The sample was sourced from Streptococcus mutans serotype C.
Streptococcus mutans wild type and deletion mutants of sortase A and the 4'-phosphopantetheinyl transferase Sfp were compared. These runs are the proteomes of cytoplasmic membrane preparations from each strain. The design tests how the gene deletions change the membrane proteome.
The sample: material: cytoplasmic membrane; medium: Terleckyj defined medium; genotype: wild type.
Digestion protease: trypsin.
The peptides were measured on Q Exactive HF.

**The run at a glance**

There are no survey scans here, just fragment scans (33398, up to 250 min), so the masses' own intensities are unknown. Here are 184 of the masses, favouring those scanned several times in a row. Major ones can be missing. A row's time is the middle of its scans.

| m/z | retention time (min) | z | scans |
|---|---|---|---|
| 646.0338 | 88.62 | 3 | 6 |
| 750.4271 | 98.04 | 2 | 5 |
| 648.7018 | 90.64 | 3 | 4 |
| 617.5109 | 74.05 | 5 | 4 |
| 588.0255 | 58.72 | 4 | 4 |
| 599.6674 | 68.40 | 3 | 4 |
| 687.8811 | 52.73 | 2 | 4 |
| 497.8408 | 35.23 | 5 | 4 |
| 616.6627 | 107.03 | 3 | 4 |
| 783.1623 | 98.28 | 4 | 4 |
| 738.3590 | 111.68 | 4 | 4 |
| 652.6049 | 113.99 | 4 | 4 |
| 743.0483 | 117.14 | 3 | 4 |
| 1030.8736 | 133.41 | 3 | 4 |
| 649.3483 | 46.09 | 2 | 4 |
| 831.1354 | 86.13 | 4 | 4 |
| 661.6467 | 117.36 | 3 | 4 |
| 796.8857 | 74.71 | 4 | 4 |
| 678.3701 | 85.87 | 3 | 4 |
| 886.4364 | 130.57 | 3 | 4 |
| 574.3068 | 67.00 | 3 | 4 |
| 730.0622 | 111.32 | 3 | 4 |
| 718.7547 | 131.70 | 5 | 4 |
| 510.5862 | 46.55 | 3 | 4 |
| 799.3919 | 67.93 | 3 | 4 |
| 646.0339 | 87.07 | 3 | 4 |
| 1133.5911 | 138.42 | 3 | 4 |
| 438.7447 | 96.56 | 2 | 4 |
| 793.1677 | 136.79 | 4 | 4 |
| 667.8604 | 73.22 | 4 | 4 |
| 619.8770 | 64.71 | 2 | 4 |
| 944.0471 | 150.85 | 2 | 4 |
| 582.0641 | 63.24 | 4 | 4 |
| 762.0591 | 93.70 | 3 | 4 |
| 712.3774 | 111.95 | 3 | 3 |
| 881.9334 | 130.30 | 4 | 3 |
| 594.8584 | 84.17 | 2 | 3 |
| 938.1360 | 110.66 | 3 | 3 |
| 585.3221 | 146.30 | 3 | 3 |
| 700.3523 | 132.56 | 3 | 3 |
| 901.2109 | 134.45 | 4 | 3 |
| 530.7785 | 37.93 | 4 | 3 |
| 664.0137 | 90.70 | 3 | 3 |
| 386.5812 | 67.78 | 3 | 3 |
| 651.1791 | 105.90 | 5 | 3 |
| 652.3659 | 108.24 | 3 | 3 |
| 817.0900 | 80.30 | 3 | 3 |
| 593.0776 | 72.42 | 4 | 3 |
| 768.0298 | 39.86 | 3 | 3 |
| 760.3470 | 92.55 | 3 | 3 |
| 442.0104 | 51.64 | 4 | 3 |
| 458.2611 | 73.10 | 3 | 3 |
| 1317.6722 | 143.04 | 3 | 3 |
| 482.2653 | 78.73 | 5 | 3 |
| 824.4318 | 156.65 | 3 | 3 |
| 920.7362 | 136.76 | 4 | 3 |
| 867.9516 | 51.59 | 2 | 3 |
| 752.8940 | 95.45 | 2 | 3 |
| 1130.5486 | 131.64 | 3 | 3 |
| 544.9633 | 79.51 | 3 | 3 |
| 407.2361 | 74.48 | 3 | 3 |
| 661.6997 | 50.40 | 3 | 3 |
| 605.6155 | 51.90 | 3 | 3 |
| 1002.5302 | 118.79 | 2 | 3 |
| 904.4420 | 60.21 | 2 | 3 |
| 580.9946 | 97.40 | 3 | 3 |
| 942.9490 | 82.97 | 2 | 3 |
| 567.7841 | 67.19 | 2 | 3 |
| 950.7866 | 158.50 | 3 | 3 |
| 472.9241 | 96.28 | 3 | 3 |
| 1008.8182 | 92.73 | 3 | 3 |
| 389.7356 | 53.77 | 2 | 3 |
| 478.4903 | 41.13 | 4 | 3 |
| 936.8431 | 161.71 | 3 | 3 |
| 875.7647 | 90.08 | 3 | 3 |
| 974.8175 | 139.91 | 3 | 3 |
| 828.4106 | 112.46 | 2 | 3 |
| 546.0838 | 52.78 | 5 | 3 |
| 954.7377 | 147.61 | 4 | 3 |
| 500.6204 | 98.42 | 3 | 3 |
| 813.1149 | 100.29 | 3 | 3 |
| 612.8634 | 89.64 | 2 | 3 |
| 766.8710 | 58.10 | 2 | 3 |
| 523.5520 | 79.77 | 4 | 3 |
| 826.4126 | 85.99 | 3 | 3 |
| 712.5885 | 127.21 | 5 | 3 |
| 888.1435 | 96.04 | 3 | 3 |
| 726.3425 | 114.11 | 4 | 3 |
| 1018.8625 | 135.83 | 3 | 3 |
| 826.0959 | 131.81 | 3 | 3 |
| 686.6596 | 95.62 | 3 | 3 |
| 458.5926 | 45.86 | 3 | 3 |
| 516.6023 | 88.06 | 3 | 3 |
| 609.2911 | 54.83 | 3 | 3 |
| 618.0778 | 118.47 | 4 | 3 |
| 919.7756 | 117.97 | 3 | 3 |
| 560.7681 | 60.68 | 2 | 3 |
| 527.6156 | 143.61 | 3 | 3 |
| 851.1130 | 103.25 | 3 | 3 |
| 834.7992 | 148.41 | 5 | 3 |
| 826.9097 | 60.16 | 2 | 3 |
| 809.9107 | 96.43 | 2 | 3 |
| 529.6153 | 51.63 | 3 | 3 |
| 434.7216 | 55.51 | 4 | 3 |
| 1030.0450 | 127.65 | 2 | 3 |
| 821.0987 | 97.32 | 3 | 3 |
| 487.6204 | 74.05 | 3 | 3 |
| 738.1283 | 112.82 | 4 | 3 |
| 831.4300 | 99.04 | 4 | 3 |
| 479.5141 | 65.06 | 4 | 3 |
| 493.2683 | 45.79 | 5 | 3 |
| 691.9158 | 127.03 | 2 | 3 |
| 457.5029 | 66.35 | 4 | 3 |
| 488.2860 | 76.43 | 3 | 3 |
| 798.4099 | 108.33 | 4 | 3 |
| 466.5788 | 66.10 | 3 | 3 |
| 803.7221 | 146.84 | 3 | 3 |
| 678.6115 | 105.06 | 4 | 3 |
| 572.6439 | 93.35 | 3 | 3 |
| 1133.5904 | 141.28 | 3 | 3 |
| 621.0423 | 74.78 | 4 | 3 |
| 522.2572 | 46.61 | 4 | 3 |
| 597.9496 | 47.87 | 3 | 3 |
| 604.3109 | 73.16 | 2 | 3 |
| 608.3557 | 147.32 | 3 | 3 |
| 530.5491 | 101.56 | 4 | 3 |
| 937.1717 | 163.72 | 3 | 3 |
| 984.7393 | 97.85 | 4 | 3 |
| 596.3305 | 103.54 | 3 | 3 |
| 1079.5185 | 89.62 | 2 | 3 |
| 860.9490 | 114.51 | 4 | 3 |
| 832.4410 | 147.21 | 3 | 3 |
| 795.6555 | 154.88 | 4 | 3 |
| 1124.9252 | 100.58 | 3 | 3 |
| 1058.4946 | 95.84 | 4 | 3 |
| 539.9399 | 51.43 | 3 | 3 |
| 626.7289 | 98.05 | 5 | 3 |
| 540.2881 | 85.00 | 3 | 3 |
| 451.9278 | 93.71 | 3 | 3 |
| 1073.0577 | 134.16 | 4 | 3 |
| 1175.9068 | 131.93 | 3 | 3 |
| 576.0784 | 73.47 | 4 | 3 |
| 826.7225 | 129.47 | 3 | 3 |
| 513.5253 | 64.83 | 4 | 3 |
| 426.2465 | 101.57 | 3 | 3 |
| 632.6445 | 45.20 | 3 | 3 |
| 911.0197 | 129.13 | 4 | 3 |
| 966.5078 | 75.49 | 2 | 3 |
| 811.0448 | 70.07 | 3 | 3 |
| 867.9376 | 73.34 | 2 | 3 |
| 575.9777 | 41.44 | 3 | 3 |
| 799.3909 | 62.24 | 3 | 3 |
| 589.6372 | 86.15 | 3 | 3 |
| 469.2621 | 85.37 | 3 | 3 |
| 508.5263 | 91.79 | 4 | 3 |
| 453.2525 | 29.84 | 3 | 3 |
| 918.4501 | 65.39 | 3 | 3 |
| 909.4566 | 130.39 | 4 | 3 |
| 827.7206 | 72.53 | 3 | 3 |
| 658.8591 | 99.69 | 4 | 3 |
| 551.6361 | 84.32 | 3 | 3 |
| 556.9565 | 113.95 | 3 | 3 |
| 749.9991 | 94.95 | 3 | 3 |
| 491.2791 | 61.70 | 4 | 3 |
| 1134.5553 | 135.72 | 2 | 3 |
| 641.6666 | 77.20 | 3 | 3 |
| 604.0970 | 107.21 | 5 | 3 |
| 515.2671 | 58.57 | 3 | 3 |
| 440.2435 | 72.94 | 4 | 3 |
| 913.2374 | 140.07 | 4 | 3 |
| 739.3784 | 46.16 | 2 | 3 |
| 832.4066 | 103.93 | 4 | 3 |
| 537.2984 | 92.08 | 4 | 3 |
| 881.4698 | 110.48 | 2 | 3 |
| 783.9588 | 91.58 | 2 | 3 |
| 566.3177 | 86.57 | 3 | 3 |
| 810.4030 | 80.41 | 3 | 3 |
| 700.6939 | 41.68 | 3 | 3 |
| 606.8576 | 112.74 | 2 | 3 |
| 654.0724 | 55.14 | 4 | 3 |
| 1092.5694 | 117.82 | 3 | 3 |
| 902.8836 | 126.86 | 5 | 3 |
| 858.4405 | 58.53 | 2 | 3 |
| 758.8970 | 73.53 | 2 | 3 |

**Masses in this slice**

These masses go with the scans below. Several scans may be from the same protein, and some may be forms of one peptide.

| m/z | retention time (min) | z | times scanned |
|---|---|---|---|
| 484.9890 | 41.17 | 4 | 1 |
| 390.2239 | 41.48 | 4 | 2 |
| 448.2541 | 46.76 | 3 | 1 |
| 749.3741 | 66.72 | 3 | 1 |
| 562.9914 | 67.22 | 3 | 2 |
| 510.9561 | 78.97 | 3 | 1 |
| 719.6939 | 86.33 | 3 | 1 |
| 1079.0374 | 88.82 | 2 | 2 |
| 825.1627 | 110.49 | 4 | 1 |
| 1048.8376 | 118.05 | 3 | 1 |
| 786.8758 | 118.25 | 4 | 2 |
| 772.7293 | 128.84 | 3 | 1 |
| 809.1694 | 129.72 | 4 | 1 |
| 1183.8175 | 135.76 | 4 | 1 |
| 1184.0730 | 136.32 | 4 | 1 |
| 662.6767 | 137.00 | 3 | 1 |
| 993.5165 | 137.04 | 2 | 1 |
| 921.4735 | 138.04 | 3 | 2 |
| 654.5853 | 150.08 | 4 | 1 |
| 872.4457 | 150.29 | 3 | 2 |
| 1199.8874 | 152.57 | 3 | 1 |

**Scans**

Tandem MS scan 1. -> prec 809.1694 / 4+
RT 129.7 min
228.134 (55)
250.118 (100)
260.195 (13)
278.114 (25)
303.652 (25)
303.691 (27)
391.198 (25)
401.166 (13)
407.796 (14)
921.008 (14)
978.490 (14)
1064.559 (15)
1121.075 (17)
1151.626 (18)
Peak assignments: a2 (250.12); LN internal (228.13); b2 (278.11); b3 (391.20); y10 (1151.63); y20²⁺ (1121.08); y16²⁺ (921.01); y2 (260.20); DIDG internal (401.17)
Sequences that fit:
1. NYLNLFDIDGLDYGLIKDGITFDKTEIK (60%)
From: Alpha-1,4 glucan phosphorylase (glgP, A0AAX1K2T9), if the peptide is right

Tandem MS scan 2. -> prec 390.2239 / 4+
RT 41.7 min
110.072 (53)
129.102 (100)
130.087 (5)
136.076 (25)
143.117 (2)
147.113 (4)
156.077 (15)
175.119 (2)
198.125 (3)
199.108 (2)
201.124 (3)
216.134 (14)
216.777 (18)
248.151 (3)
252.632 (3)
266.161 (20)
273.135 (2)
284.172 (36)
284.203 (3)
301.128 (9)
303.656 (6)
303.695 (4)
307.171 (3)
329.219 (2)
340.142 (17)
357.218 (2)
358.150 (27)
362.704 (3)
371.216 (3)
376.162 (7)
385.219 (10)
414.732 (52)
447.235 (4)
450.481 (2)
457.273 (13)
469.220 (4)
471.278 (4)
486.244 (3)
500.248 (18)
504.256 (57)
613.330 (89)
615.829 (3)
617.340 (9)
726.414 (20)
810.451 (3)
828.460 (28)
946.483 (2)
Peak assignments: y1-H2O (129.10); y4 (504.26); immonium H (110.07); b7²⁺ (414.73); y2 (284.17); b7 (828.46); GYH internal (358.15); immonium Y (136.08); y2-H2O (266.16); DRID internal (500.25); b2 (216.13); LDR internal (385.22); y5 (617.34); YH internal (301.13); y1-NH3 (130.09); y1 (147.11); y3 (447.24); b8²⁺ (471.28); b7-H2O (810.45); y4-H2O (486.24); b10³⁺ (371.22); y4²⁺ (252.63); b2-H2O (198.13); YH-CO internal (273.14); b6²⁺ (357.22); b3 (329.22); b2-NH3 (199.11)
Sequences that fit:
1. SKLDRIDILGYHK (99%)
From: Alpha-1,4 glucan phosphorylase (glgP, A0AAX1K2T9)

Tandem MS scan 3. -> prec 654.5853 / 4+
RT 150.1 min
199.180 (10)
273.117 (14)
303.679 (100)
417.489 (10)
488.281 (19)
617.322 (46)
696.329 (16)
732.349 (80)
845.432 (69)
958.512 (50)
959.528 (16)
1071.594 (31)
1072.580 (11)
Peak assignments: y6 (732.35); y7 (845.43); y8 (958.51); y5 (617.32); y9 (1071.59); y4 (488.28); b5 (696.33); SNA internal (273.12)
Sequences that fit:
1. IYQQYFMVSNAAQLLIDEALER (90%)
From: Alpha-1,4 glucan phosphorylase (glgP, A0AAX1K2T9)

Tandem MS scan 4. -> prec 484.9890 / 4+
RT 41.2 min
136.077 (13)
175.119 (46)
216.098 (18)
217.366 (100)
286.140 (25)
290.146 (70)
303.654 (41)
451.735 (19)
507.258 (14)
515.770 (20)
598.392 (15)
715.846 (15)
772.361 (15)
Peak assignments: y2 (290.15); y1 (175.12); DAV internal (286.14); y8²⁺ (515.77); y7²⁺ (451.74); b2 (216.10); y12²⁺ (715.85); y6-NH3 (772.36); b4 (507.26); immonium Y (136.08)
Sequences that fit:
1. SQYKDDAVQIIDRDDR (90%)
From: Alpha-1,4 glucan phosphorylase (glgP, A0AAX1K2T9)

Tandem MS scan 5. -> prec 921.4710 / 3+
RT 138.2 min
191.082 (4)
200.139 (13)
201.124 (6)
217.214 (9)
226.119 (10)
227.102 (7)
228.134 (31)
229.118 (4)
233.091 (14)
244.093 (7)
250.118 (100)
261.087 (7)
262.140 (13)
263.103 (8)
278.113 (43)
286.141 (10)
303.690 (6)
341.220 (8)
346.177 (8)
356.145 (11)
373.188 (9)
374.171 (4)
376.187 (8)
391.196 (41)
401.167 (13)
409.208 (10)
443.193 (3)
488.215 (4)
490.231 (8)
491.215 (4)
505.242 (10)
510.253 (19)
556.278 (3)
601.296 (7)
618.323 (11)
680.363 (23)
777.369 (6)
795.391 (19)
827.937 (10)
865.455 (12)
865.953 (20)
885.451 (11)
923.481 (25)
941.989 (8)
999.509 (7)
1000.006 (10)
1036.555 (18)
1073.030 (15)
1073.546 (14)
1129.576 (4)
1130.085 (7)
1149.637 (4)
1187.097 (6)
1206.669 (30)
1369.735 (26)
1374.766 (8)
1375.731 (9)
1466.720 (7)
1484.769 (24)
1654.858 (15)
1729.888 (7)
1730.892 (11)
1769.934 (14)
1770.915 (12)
Peak assignments: a2 (250.12); b2 (278.11); b3 (391.20); LN internal (228.13); y11 (1206.67); y12 (1369.74); y8 (923.48); y13 (1484.77); y6 (680.36); y4 (510.25); y7 (795.39); y9 (1036.56); y15 (1654.86); y19²⁺ (1073.03); LN-CO internal (200.14); y2 (262.14); DIDG internal (401.17); b5 (618.32); y16²⁺ (885.45); y3 (409.21); b4 (505.24); IDG internal (286.14); y15²⁺ (827.94); y18²⁺ 13C (1000.01); b3-H2O (373.19); y17²⁺ (941.99); FD internal (263.10); LNL internal (341.22); NLFD internal (490.23); LFD internal (376.19); y18²⁺ (999.51); b5-NH3 (601.30); y20²⁺ 13C (1130.09); b2-NH3 (261.09); DI-CO internal (201.12); y7-H2O (777.37); b3-NH3 (374.17); y20²⁺ (1129.58); DI internal (229.12); b4-NH3 (488.22); y10 (1149.64); FDID internal (491.22)
Sequences that fit:
1. NYLNLFDIDGLDYGLIKDGITFDK (99%)
From: Alpha-1,4 glucan phosphorylase (glgP, A0AAX1K2T9)

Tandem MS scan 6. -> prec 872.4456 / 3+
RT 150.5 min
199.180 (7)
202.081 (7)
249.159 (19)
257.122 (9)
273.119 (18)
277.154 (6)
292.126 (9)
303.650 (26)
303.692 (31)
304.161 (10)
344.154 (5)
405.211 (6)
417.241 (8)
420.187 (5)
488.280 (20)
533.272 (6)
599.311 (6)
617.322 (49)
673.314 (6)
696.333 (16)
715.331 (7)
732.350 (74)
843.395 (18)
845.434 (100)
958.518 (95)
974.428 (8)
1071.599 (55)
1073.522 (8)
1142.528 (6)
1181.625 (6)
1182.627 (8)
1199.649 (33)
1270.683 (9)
The same neutral mass as scan 3, in a different charge state and at about the same time. Shared peaks include scan 3's b5, y4, y5, y6, y7, y8 and y9.
Peak assignments: y7 (845.43); y8 (958.52); y6 (732.35); y9 (1071.60); y5 (617.32); y10 (1199.65); y4 (488.28); a2 (249.16); SNA internal (273.12); b6 (843.40); b5 (696.33); y2 (304.16); y11 (1270.68); QQ internal (257.12); YQ internal (292.13); b7 (974.43); y3 (417.24); y10-NH3 (1182.63); b8 (1073.52); SN internal (202.08); y6-NH3 (715.33); b3 (405.21); b2 (277.15); b4 (533.27); b9-H2O (1142.53); y5-H2O (599.31); YQQ internal (420.19); SNAA internal (344.15)
Sequences that fit:
1. IYQQYFMVSNAAQLLIDEALER (99%)
From: Alpha-1,4 glucan phosphorylase (glgP, A0AAX1K2T9)

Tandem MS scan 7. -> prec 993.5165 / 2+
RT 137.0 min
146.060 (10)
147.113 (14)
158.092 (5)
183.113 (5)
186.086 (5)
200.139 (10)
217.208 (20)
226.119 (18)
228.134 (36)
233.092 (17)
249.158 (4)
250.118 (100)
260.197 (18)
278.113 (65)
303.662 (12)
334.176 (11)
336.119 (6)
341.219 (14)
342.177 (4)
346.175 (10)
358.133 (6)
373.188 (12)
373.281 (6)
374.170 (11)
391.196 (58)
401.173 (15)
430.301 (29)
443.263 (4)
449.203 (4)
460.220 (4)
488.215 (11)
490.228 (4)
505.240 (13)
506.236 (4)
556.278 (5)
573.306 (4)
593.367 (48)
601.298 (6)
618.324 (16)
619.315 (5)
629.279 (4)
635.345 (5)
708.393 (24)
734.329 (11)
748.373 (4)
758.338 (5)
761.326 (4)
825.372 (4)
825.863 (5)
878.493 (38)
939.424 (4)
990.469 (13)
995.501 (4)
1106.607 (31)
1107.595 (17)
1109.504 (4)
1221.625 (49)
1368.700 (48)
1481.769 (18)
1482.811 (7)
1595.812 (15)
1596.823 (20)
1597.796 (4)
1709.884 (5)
Against scan 5, this peptide measures about 776.37 Da lighter. Shared peaks include that scan's b2, b3, b4 and b5. Shifted by that mass: scan 5's y8 to 147.11 (y1 here), y11 to 430.30 (y4 here), y12 to 593.37 (y5 here), y13 to 708.39 (y6 here), y15 to 878.49 (y8 here).
Peak assignments: a2 (250.12); b2 (278.11); b3 (391.20); y11 (1221.63); y12 (1368.70); y5 (593.37); y8 (878.49); LN internal (228.13); y10 (1106.61); y4 (430.30); y6 (708.39); y14 13C (1596.82); y2 (260.20); y13 (1481.77); b5 (618.32); y14 (1595.81); LNL internal (341.22); y1 (147.11); b4 (505.24); b3-H2O (373.19); YGL internal (334.18); b3-NH3 (374.17); b4-NH3 (488.22); LN-CO internal (200.14); b5-NH3 (601.30); y3 (373.28); DYG internal (336.12); NLFD internal (490.23); b6-NH3 (748.37); GLDY internal (449.20)
Sequences that fit:
1. NYLNLFDIDGLDYGLIK (99%)
From: Alpha-1,4 glucan phosphorylase (glgP, A0AAX1K2T9)

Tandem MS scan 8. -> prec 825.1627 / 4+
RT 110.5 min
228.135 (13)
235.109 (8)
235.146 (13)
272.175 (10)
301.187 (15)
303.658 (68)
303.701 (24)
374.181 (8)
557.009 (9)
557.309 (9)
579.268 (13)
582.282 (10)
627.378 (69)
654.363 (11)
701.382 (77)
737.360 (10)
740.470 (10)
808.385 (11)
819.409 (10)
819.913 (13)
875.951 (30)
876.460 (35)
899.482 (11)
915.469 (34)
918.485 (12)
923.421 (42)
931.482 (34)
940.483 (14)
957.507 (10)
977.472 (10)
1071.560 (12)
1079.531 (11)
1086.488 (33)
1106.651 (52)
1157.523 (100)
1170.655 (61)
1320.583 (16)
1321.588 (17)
Peak assignments: b11 (1157.52); y5 (627.38); y10 (1170.66); y10-CH4SO (1106.65); b9 (923.42); y15²⁺ 13C (876.46); y16-NH3²⁺ (931.48); b10 (1086.49); y15²⁺ (875.95); b12 13C (1321.59); b12 (1320.58); b11²⁺ (579.27); y14²⁺ 13C (819.91); NL internal (228.14); b8 (808.39); y11²⁺ (654.36); y6 (740.47); b7 (737.36); y14²⁺ (819.41); YA internal (235.11)
Sequences that fit:
1. GSNLHDLADYAYVQINDTHPSM[+15.9949]VIPELIR (90%)
From: Alpha-1,4 glucan phosphorylase (glgP, A0AAX1K2T9)

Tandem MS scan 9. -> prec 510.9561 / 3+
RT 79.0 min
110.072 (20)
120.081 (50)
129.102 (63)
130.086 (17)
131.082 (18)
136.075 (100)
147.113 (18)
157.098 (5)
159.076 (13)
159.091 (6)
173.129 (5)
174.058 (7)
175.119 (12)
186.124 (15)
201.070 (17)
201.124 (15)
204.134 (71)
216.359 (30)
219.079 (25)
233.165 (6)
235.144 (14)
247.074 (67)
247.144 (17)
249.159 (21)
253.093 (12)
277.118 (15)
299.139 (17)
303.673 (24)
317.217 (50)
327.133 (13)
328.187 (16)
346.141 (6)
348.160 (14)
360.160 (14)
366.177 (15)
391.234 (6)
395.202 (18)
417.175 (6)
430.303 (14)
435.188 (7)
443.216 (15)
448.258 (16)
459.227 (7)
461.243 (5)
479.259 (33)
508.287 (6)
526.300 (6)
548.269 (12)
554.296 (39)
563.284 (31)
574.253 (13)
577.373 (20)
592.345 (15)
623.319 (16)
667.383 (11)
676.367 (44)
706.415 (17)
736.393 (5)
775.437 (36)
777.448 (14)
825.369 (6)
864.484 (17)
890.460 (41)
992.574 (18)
Peak assignments: immonium Y (136.08); y2 (204.13); y1-H2O (129.10); y3 (317.22); immonium F (120.08); b4 (554.30); y5 (577.37); y1 (147.11); y8 (864.48); y6 (706.42); y1-NH3 (130.09); y2-H2O (186.12); y7 (777.45); y4 (430.30); b5 (667.38); SAEF internal (435.19); a4 (526.30); b3 (391.23); AEFL internal (461.24)
Sequences that fit:
1. KVYYISAEFLIGK (99%)
From: Alpha-1,4 glucan phosphorylase (glgP, A0AAX1K2T9)
Looks chimeric with: HDILILSDDIYGR (3+, m/z 510.60): y1 (175.12); b2 (253.09); b3 (366.18); y3 (395.20); b4 (479.26); y4 (508.29); b5 (592.35); y5 (623.32); y7 (825.37)

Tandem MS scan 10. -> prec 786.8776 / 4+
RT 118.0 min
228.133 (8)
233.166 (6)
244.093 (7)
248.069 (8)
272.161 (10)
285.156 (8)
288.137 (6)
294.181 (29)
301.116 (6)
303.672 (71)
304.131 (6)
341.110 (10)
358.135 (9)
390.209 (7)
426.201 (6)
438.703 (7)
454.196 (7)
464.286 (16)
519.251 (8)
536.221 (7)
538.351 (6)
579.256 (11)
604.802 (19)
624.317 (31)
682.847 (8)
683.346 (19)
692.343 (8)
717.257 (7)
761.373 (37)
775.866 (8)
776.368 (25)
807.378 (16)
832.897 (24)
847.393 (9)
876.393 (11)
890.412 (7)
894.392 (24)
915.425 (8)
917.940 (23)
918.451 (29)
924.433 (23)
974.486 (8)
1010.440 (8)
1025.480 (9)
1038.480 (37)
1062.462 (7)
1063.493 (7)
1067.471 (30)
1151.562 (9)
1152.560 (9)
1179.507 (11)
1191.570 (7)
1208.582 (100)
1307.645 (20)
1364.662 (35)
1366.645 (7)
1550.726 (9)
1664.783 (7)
Peak assignments: y10 (1208.58); y6 (761.37); y8 (1038.48); y12 (1364.66); y5 (624.32); y2 (294.18); y15²⁺ (832.90); b8 (894.39); y17²⁺ (917.94); y7 (924.43); y11 (1307.65); y10²⁺ (604.80); y4 (464.29); b7 (807.38); b8-H2O (876.39); b11-H2O (1179.51); b5 (579.26); b3 (272.16); y14 (1550.73); NGEG internal (358.14); y9 13C (1152.56); y9 (1151.56); y14²⁺ (775.87); SC[+57.0215] internal (248.07); y18²⁺ (974.49); GIN internal (285.16); IN internal (228.13); b6 (692.34); y12²⁺ (682.85); y10-NH3 (1191.57); GEG internal (244.09); y15 (1664.78); MAT internal (304.13)
Sequences that fit:
1. LASC[+57.0215]FIDSMATLGINGEGVGLNYHC[+57.0215]GLFK (99%)
From: Alpha-1,4 glucan phosphorylase (glgP, A0AAX1K2T9)

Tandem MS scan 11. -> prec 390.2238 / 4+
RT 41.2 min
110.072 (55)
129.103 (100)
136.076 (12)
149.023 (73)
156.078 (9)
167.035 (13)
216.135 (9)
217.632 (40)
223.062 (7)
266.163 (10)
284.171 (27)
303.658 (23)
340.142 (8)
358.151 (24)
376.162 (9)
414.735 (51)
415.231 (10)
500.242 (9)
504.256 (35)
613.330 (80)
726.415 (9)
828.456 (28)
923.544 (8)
The same precursor as scan 2. Shared peaks include that scan's b2, b7, b7²⁺, y2 and y4.
Peak assignments: y1-H2O (129.10); immonium H (110.07); b7²⁺ (414.74); y4 (504.26); b7 (828.46); y2 (284.17); GYH internal (358.15); immonium Y (136.08); y2-H2O (266.16); DRID internal (500.24); b2 (216.14)
Sequences that fit:
1. SKLDRIDILGYHK (90%)
From: Alpha-1,4 glucan phosphorylase (glgP, A0AAX1K2T9)

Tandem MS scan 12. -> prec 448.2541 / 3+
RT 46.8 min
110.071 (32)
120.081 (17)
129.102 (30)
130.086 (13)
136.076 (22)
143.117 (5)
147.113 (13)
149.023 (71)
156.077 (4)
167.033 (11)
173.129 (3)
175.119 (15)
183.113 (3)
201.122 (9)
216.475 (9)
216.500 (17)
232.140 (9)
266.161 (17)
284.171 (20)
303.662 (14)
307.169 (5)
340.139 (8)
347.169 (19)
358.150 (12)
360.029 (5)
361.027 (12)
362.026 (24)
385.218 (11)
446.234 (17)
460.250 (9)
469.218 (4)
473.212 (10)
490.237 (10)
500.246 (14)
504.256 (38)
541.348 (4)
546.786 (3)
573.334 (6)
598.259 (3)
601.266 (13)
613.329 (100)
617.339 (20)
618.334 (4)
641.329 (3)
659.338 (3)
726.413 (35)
Compared with scan 11, the neutral mass is about 215.13 Da lighter. Shared peaks include scan 11's y2 and y4. Moved by the same mass, divided by the ion's charge: scan 11's b7 to 613.33 (b5 here), b7²⁺ to 307.17 (b5²⁺ here).
Peak assignments: b5 (613.33); y4 (504.26); b6 (726.41); immonium H (110.07); y1-H2O (129.10); immonium Y (136.08); y5 (617.34); y2 (284.17); y2-H2O (266.16); DRID internal (500.25); y1 (147.11); y1-NH3 (130.09); GYH internal (358.15); b3 (385.22); a2 (201.12); b5²⁺ (307.17)
Sequences that fit:
1. LDRIDILGYHK (99%)
From: Alpha-1,4 glucan phosphorylase (glgP, A0AAX1K2T9)
Looks chimeric with: SGKLGDTLLIDGR (3+, m/z 448.92): y1 (175.12); y2 (232.14); y3 (347.17); y4 (460.25); y5 (573.33); b7 (659.34)

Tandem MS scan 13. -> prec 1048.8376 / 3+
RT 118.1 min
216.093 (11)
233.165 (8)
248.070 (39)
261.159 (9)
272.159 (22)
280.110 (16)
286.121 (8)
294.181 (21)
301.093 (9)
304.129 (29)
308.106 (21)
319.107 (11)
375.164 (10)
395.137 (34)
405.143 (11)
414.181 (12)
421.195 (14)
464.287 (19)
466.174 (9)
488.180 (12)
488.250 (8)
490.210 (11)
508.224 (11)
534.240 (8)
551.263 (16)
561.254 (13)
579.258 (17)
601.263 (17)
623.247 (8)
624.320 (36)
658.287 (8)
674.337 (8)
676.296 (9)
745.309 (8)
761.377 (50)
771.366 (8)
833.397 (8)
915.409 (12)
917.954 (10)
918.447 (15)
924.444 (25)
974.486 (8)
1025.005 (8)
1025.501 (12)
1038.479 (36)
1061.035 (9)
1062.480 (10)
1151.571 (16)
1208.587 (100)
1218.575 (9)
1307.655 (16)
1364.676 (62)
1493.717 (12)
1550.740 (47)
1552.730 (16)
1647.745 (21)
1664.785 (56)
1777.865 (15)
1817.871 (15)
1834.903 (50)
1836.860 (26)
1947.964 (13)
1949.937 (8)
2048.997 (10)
The same neutral mass as scan 10, at another charge and at about the same time. The peaks in common include that scan's y9, y10, y11, y12, y14, y15, y17²⁺ and y18²⁺.
Peak assignments: y10 (1208.59); y12 (1364.68); y15 (1664.79); y6 (761.38); y17 (1834.90); y14 (1550.74); SC[+57.0215] internal (248.07); y8 (1038.48); y5 (624.32); SC[+57.0215]F internal (395.14); y7 (924.44); b3 (272.16); C[+57.0215]F internal (308.11); y2 (294.18); y15-NH3 (1647.75); y4 (464.29); b5 (579.26); a5 (551.26); C[+57.0215]F-CO internal (280.11); y11 (1307.66); y9 (1151.57); y17-NH3 (1817.87); y16 (1777.87); b5-H2O (561.25); y18 (1947.96); y13 (1493.72); b4-H2O (414.18); y19²⁺ 13C (1025.50); ASC[+57.0215] internal (319.11); SC[+57.0215]FI internal (508.22); DSMA internal (405.14); y19 (2049.00); y17²⁺ (917.95); FI internal (261.16); y23-NH3²⁺ (1218.58); ASC[+57.0215]F internal (466.17); FI-CO internal (233.17); b6-H2O (674.34); y19²⁺ (1025.01); y18²⁺ (974.49)
Sequences that fit:
1. LASC[+57.0215]FIDSMATLGINGEGVGLNYHC[+57.0215]GLFK (99%)
From: Alpha-1,4 glucan phosphorylase (glgP, A0AAX1K2T9)

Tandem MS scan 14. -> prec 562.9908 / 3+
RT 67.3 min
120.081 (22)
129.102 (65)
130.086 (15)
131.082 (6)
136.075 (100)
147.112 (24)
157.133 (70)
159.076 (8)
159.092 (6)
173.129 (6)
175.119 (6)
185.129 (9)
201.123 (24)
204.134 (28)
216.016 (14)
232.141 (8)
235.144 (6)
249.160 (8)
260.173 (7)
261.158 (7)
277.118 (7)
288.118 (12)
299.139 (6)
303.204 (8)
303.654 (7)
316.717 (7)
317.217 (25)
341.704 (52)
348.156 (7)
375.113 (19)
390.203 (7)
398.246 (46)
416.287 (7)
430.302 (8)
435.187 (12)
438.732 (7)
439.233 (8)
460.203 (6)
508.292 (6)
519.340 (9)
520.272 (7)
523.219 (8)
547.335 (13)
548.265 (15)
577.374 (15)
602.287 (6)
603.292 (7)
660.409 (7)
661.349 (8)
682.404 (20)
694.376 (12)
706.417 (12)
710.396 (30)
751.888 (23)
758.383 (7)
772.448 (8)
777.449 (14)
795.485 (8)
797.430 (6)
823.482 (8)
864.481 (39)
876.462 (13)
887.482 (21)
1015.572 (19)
Relative to scan 9, this peptide measures about 156.10 Da heavier. Recurring here: that scan's y1, y2, y3, y4, y5, y6, y7 and y8. Shifted by that mass: scan 9's b3 to 547.34 (b4 here), b4 to 710.40 (b5 here), b5 to 823.48 (b6 here).
Peak assignments: immonium Y (136.08); y1-H2O (129.10); y8 (864.48); b5 (710.40); y2 (204.13); y3 (317.22); y1 (147.11); immonium F (120.08); a5 (682.40); y1-NH3 (130.09); y5 (577.37); y7 (777.45); b4 (547.34); y6 (706.42); SAE internal (288.12); SAEF internal (435.19); a4 (519.34); y4 (430.30); b6 (823.48); a6 (795.49); AEF internal (348.16); EFL internal (390.20)
Sequences that fit:
1. RKVYYISAEFLIGK (99%)
From: Alpha-1,4 glucan phosphorylase (glgP, A0AAX1K2T9)

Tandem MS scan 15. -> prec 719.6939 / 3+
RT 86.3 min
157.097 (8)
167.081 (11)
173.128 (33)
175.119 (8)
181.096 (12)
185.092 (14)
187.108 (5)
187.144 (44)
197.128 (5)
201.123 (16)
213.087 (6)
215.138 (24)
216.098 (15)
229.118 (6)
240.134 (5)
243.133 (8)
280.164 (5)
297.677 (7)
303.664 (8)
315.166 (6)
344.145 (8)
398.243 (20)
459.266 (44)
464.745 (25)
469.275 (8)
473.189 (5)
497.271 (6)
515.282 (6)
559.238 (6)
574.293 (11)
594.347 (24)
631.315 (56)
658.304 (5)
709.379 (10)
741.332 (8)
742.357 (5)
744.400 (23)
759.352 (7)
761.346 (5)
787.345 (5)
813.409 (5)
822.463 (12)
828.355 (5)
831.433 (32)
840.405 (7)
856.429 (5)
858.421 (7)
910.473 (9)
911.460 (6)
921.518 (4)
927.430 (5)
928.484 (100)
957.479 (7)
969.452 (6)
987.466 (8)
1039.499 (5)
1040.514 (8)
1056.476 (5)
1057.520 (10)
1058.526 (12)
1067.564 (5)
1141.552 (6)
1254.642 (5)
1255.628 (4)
Peak assignments: y10 (928.48); y7 (631.32); y5 (459.27); a2 (173.13); y9 (831.43); y10²⁺ (464.75); EL-CO internal (215.14); y8 (744.40); b2 (201.12); SQ internal (216.10); PS internal (185.09); y11 13C (1058.53); y6 (574.29); PS-H2O internal (167.08); y11 (1057.52); y10-H2O (910.47); b9 (987.47); EL internal (243.13); PS-CO internal (157.10); y1 (175.12); VED internal (344.15); b8 (858.42); b7 (759.35); b8-H2O (840.41); b5-H2O (497.27); b5 (515.28); y10-NH3 (911.46); SQV internal (315.17); VE internal (229.12); b9-H2O (969.45); EDVE internal (473.19)
Sequences that fit:
1. SISQVEDVELEPSLGN[+0.9840]GGLGR (99%)
From: Alpha-1,4 glucan phosphorylase (glgP, A0AAX1K2T9)

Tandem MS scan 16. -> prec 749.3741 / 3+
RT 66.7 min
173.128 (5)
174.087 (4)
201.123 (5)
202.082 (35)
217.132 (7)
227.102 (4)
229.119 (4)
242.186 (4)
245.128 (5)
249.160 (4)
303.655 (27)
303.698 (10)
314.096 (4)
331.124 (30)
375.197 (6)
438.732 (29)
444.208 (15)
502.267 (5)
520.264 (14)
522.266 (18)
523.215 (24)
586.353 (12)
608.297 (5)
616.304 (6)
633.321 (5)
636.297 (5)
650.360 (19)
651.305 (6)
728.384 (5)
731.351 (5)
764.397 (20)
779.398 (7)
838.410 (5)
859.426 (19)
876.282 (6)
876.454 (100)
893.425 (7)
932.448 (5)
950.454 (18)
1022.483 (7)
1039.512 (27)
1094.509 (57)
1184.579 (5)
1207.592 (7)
Peak assignments: y7 (876.45); b9 (1094.51); b2 (202.08); b3 (331.12); y7²⁺ (438.73); y8 (1039.51); PFYD internal (523.22); y7-NH3 (859.43); y5 (650.36); y4 (522.27); b4 (444.21); y8²⁺ (520.26); b10 (1207.59); y8-NH3 (1022.48); y6 (779.40); PF-CO internal (217.13); PEKFN internal (616.30); y3 (375.20); DI-CO internal (201.12); PF internal (245.13); PFYDI internal (636.30); PEKF internal (502.27); a2 (174.09); LK internal (242.19); b3-NH3 (314.10); DI internal (229.12); PE internal (227.10)
Sequences that fit:
1. NSELKPFYDIYPEKFNNK (99%)
From: Alpha-1,4 glucan phosphorylase (glgP, A0AAX1K2T9)

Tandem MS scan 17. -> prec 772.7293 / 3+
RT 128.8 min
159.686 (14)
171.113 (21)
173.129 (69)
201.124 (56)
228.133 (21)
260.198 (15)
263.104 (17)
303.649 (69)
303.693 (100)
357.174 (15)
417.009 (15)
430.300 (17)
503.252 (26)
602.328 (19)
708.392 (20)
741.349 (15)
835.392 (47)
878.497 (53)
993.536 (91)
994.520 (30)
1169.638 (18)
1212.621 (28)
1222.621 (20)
Compared with scan 7, the neutral mass is about 330.15 Da heavier. Recurring here: that scan's y2, y4, y6 and y8. Moved by the same mass: scan 7's b4 to 835.39 (b7 here).
Peak assignments: y9 (993.54); y8 (878.50); b7 (835.39); y6 (708.39); y4 (430.30); y2 (260.20)
Sequences that fit:
1. DSKNYLNLFDIDGLDYGLIK (90%)
From: Alpha-1,4 glucan phosphorylase (glgP, A0AAX1K2T9)

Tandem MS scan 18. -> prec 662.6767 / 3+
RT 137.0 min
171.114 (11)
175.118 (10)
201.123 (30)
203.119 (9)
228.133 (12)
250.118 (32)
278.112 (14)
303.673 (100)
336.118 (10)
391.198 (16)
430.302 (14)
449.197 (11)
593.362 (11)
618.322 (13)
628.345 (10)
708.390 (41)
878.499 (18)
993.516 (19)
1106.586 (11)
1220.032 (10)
Same neutral mass as scan 7, in a different charge state and at about the same time. Recurring here: that scan's b2, b3, b5, y4, y5, y6 and y8.
Peak assignments: y6 (708.39); a2 (250.12); b8 (993.52); y8 (878.50); b3 (391.20); y4 (430.30); b2 (278.11); b5 (618.32); LN internal (228.13); GL internal (171.11); y5 (593.36); DYG internal (336.12)
Sequences that fit:
1. NYLNLFDIDGLDYGLIK (99%)
From: Alpha-1,4 glucan phosphorylase (glgP, A0AAX1K2T9)

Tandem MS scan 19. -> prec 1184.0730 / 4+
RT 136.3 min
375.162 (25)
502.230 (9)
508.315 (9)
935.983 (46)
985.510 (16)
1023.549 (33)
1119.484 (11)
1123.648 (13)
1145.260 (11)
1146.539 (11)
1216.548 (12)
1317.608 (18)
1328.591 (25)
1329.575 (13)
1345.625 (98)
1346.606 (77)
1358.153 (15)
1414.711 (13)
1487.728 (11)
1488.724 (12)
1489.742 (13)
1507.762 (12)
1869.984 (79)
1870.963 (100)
Peak assignments: nothing assigned
Sequences that fit: no reliable match

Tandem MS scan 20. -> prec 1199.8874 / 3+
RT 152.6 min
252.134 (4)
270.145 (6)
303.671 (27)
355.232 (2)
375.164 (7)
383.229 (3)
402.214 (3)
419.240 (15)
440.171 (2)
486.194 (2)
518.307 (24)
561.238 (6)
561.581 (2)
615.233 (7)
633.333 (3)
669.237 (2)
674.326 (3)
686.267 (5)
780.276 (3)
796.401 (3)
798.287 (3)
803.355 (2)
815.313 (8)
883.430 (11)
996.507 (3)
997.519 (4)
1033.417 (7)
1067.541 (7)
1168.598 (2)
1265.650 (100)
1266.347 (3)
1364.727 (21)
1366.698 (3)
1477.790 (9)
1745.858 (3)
Peak assignments: y11 (1265.65); y4 (518.31); y12 (1364.73); y3 (419.24); y7 (883.43); y13 (1477.79); b7 (815.31); b5 (615.23); PNY internal (375.16); y9 (1067.54); PTA internal (270.15); b6 (686.27); y8 13C (997.52); PTA-H2O internal (252.13); y8 (996.51); PNYWI internal (674.33); b7-NH3 (798.29); y6 (796.40); y5 (633.33); PTAI internal (383.23); y3-NH3 (402.21); b4 (486.19); b6-NH3 (669.24); y10 (1168.60)
Sequences that fit:
1. DNQQEAEPNYWIEDDSWLVPTAISYDVPFR (99%)
From: Alpha-1,4 glucan phosphorylase (glgP, A0AAX1K2T9)

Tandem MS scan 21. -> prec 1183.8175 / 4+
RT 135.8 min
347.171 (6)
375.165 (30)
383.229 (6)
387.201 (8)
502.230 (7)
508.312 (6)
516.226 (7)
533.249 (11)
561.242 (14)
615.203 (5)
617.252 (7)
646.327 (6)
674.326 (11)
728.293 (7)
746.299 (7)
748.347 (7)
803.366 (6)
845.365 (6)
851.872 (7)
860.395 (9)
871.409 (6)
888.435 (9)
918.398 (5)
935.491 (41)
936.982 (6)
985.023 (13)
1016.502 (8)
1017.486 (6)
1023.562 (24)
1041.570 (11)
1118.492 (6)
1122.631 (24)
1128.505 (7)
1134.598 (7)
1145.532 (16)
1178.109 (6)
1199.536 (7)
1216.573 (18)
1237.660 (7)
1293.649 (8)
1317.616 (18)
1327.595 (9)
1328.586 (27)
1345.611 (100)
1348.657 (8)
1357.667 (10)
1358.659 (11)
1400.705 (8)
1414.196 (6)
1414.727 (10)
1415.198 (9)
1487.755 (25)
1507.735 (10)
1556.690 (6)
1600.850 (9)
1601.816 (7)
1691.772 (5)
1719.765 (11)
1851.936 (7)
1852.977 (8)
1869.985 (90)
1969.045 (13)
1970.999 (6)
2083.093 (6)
Peak assignments: b11 (1345.61); y16 (1869.99); y16²⁺ (935.49); PNY internal (375.17); b11-NH3 (1328.59); y12 (1487.76); y9 (1122.63); y8 (1023.56); a11 (1317.62); b10 (1216.57); b9 (1145.53); PNYW internal (561.24); y17 (1969.05); y17²⁺ (985.02); FRDN internal (533.25); y18²⁺ (1041.57); b14 (1719.77); PNYWI internal (674.33); y23²⁺ (1357.67); b11-H2O (1327.60); b7 (888.44); y13 (1600.85); b14²⁺ (860.40); SWL internal (387.20); b8 (1016.50); y11 (1400.71); y23-H2O²⁺ (1348.66); y16-NH3 (1852.98); y10 (1237.66); y16-H2O (1851.94); b10-NH3 (1199.54); b9-NH3 (1128.51); DSWL internal (502.23); y19²⁺ (1134.60); b14-NH3²⁺ (851.87); y4 (508.31); y20²⁺ (1178.11); y24²⁺ (1414.20); b13 (1556.69); PTAI internal (383.23); b7-NH3 (871.41); b5 (646.33); PNYWIE internal (803.37); a14 (1691.77)
Sequences that fit:
1. QVFRDNQQEAEPNYWIEDDSWLVPTAISYDVPFRDFTLK (99%)
From: Alpha-1,4 glucan phosphorylase (glgP, A0AAX1K2T9)

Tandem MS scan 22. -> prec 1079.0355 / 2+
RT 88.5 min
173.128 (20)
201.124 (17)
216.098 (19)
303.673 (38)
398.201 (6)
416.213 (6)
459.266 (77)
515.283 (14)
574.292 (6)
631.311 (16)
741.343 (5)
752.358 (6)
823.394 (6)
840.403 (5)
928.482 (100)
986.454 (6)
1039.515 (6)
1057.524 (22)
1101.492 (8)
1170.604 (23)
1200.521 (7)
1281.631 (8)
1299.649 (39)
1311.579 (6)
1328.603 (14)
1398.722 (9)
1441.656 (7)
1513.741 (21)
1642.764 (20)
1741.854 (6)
Same neutral mass as scan 15, in a different charge state, but 2 min later. The peaks in common include scan 15's b2, b5, y5, y6, y7, y10 and y11.
Peak assignments: y10 (928.48); y5 (459.27); y13 (1299.65); y12 (1170.60); y11 (1057.52); y15 (1513.74); a2 (173.13); SQ internal (216.10); b2 (201.12); y7 (631.31); b5 (515.28); y14 (1398.72); y13-H2O (1281.63); y11-H2O (1039.52); b4-H2O (398.20); y17 (1741.85); b4 (416.21); y6 (574.29); b8-H2O (840.40); b7-H2O (741.34)
Sequences that fit:
1. SISQVEDVELEPSLGN[+0.9840]GGLGR (99%)
From: Alpha-1,4 glucan phosphorylase (glgP, A0AAX1K2T9)

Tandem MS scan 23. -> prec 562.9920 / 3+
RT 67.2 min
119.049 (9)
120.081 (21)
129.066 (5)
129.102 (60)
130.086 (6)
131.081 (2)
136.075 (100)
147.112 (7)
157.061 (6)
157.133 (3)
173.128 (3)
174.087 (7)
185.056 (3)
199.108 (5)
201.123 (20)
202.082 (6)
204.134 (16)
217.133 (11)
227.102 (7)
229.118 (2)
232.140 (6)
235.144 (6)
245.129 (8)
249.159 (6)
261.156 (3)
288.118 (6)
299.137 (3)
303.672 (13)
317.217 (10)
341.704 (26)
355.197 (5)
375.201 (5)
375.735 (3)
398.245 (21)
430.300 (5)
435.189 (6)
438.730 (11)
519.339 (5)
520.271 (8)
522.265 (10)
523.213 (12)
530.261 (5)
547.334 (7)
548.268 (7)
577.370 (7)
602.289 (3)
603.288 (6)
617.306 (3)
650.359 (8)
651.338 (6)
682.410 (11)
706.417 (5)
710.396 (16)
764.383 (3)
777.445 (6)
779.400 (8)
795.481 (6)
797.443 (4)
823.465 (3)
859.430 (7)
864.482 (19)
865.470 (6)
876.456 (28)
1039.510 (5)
Same precursor as scan 14 and at about the same time. Shared peaks include that scan's y1, y2, y3, y4, y5, y6, y7 and y8.
Peak assignments: immonium Y (136.08); y1-H2O (129.10); immonium F (120.08); y8 (864.48); b5 (710.40); y2 (204.13); y3 (317.22); b4 (547.33); y1 (147.11); y5 (577.37); y7 (777.45); y1-NH3 (130.09); SAEF internal (435.19); SAE internal (288.12); a4 (519.34); y6 (706.42); y4 (430.30)
Sequences that fit:
1. RKVYYISAEFLIGK (99%)
From: Alpha-1,4 glucan phosphorylase (glgP, A0AAX1K2T9)

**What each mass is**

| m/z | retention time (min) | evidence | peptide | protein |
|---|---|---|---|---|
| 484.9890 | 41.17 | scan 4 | SQYKDDAVQIIDRDDR | glgP |
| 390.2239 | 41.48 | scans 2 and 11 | SKLDRIDILGYHK | glgP |
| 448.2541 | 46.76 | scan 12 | LDRIDILGYHK | glgP |
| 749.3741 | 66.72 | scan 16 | NSELKPFYDIYPEKFNNK | glgP |
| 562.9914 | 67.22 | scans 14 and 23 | RKVYYISAEFLIGK | glgP |
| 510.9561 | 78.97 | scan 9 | KVYYISAEFLIGK | glgP |
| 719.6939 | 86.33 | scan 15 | SISQVEDVELEPSLGN[+0.9840]GGLGR | glgP |
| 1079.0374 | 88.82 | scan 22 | SISQVEDVELEPSLGN[+0.9840]GGLGR | glgP |
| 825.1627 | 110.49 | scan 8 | GSNLHDLADYAYVQINDTHPSM[+15.9949]VIPELIR | glgP |
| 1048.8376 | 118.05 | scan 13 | LASC[+57.0215]FIDSMATLGINGEGVGLNYHC[+57.0215]GLFK | glgP |
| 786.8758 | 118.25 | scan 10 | LASC[+57.0215]FIDSMATLGINGEGVGLNYHC[+57.0215]GLFK | glgP |
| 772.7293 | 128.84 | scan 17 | DSKNYLNLFDIDGLDYGLIK | glgP |
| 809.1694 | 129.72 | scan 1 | NYLNLFDIDGLDYGLIKDGITFDKTEIK (uncertain) | glgP, if the peptide is right |
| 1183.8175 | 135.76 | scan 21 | QVFRDNQQEAEPNYWIEDDSWLVPTAISYDVPFRDFTLK | glgP |
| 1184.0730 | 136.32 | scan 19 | not assigned | - |
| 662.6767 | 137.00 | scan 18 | NYLNLFDIDGLDYGLIK | glgP |
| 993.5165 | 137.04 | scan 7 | NYLNLFDIDGLDYGLIK | glgP |
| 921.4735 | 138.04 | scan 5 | NYLNLFDIDGLDYGLIKDGITFDK | glgP |
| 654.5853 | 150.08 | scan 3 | IYQQYFMVSNAAQLLIDEALER | glgP |
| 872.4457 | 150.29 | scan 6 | IYQQYFMVSNAAQLLIDEALER | glgP |
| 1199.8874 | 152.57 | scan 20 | DNQQEAEPNYWIEDDSWLVPTAISYDVPFR | glgP |

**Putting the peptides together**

- Scans 2, 3, 4, 5, 6, 7, 8, 9, 10, 11, 12, 13, 14, 15, 16, 17, 18, 20, 21, 22 and 23: 15 peptides of Alpha-1,4 glucan phosphorylase (glgP, A0AAX1K2T9). These scans cover residues 50-63, 88-216, 241-291, 352-367 and 394-411 of its 758 residues. Scan 1 may belong here too.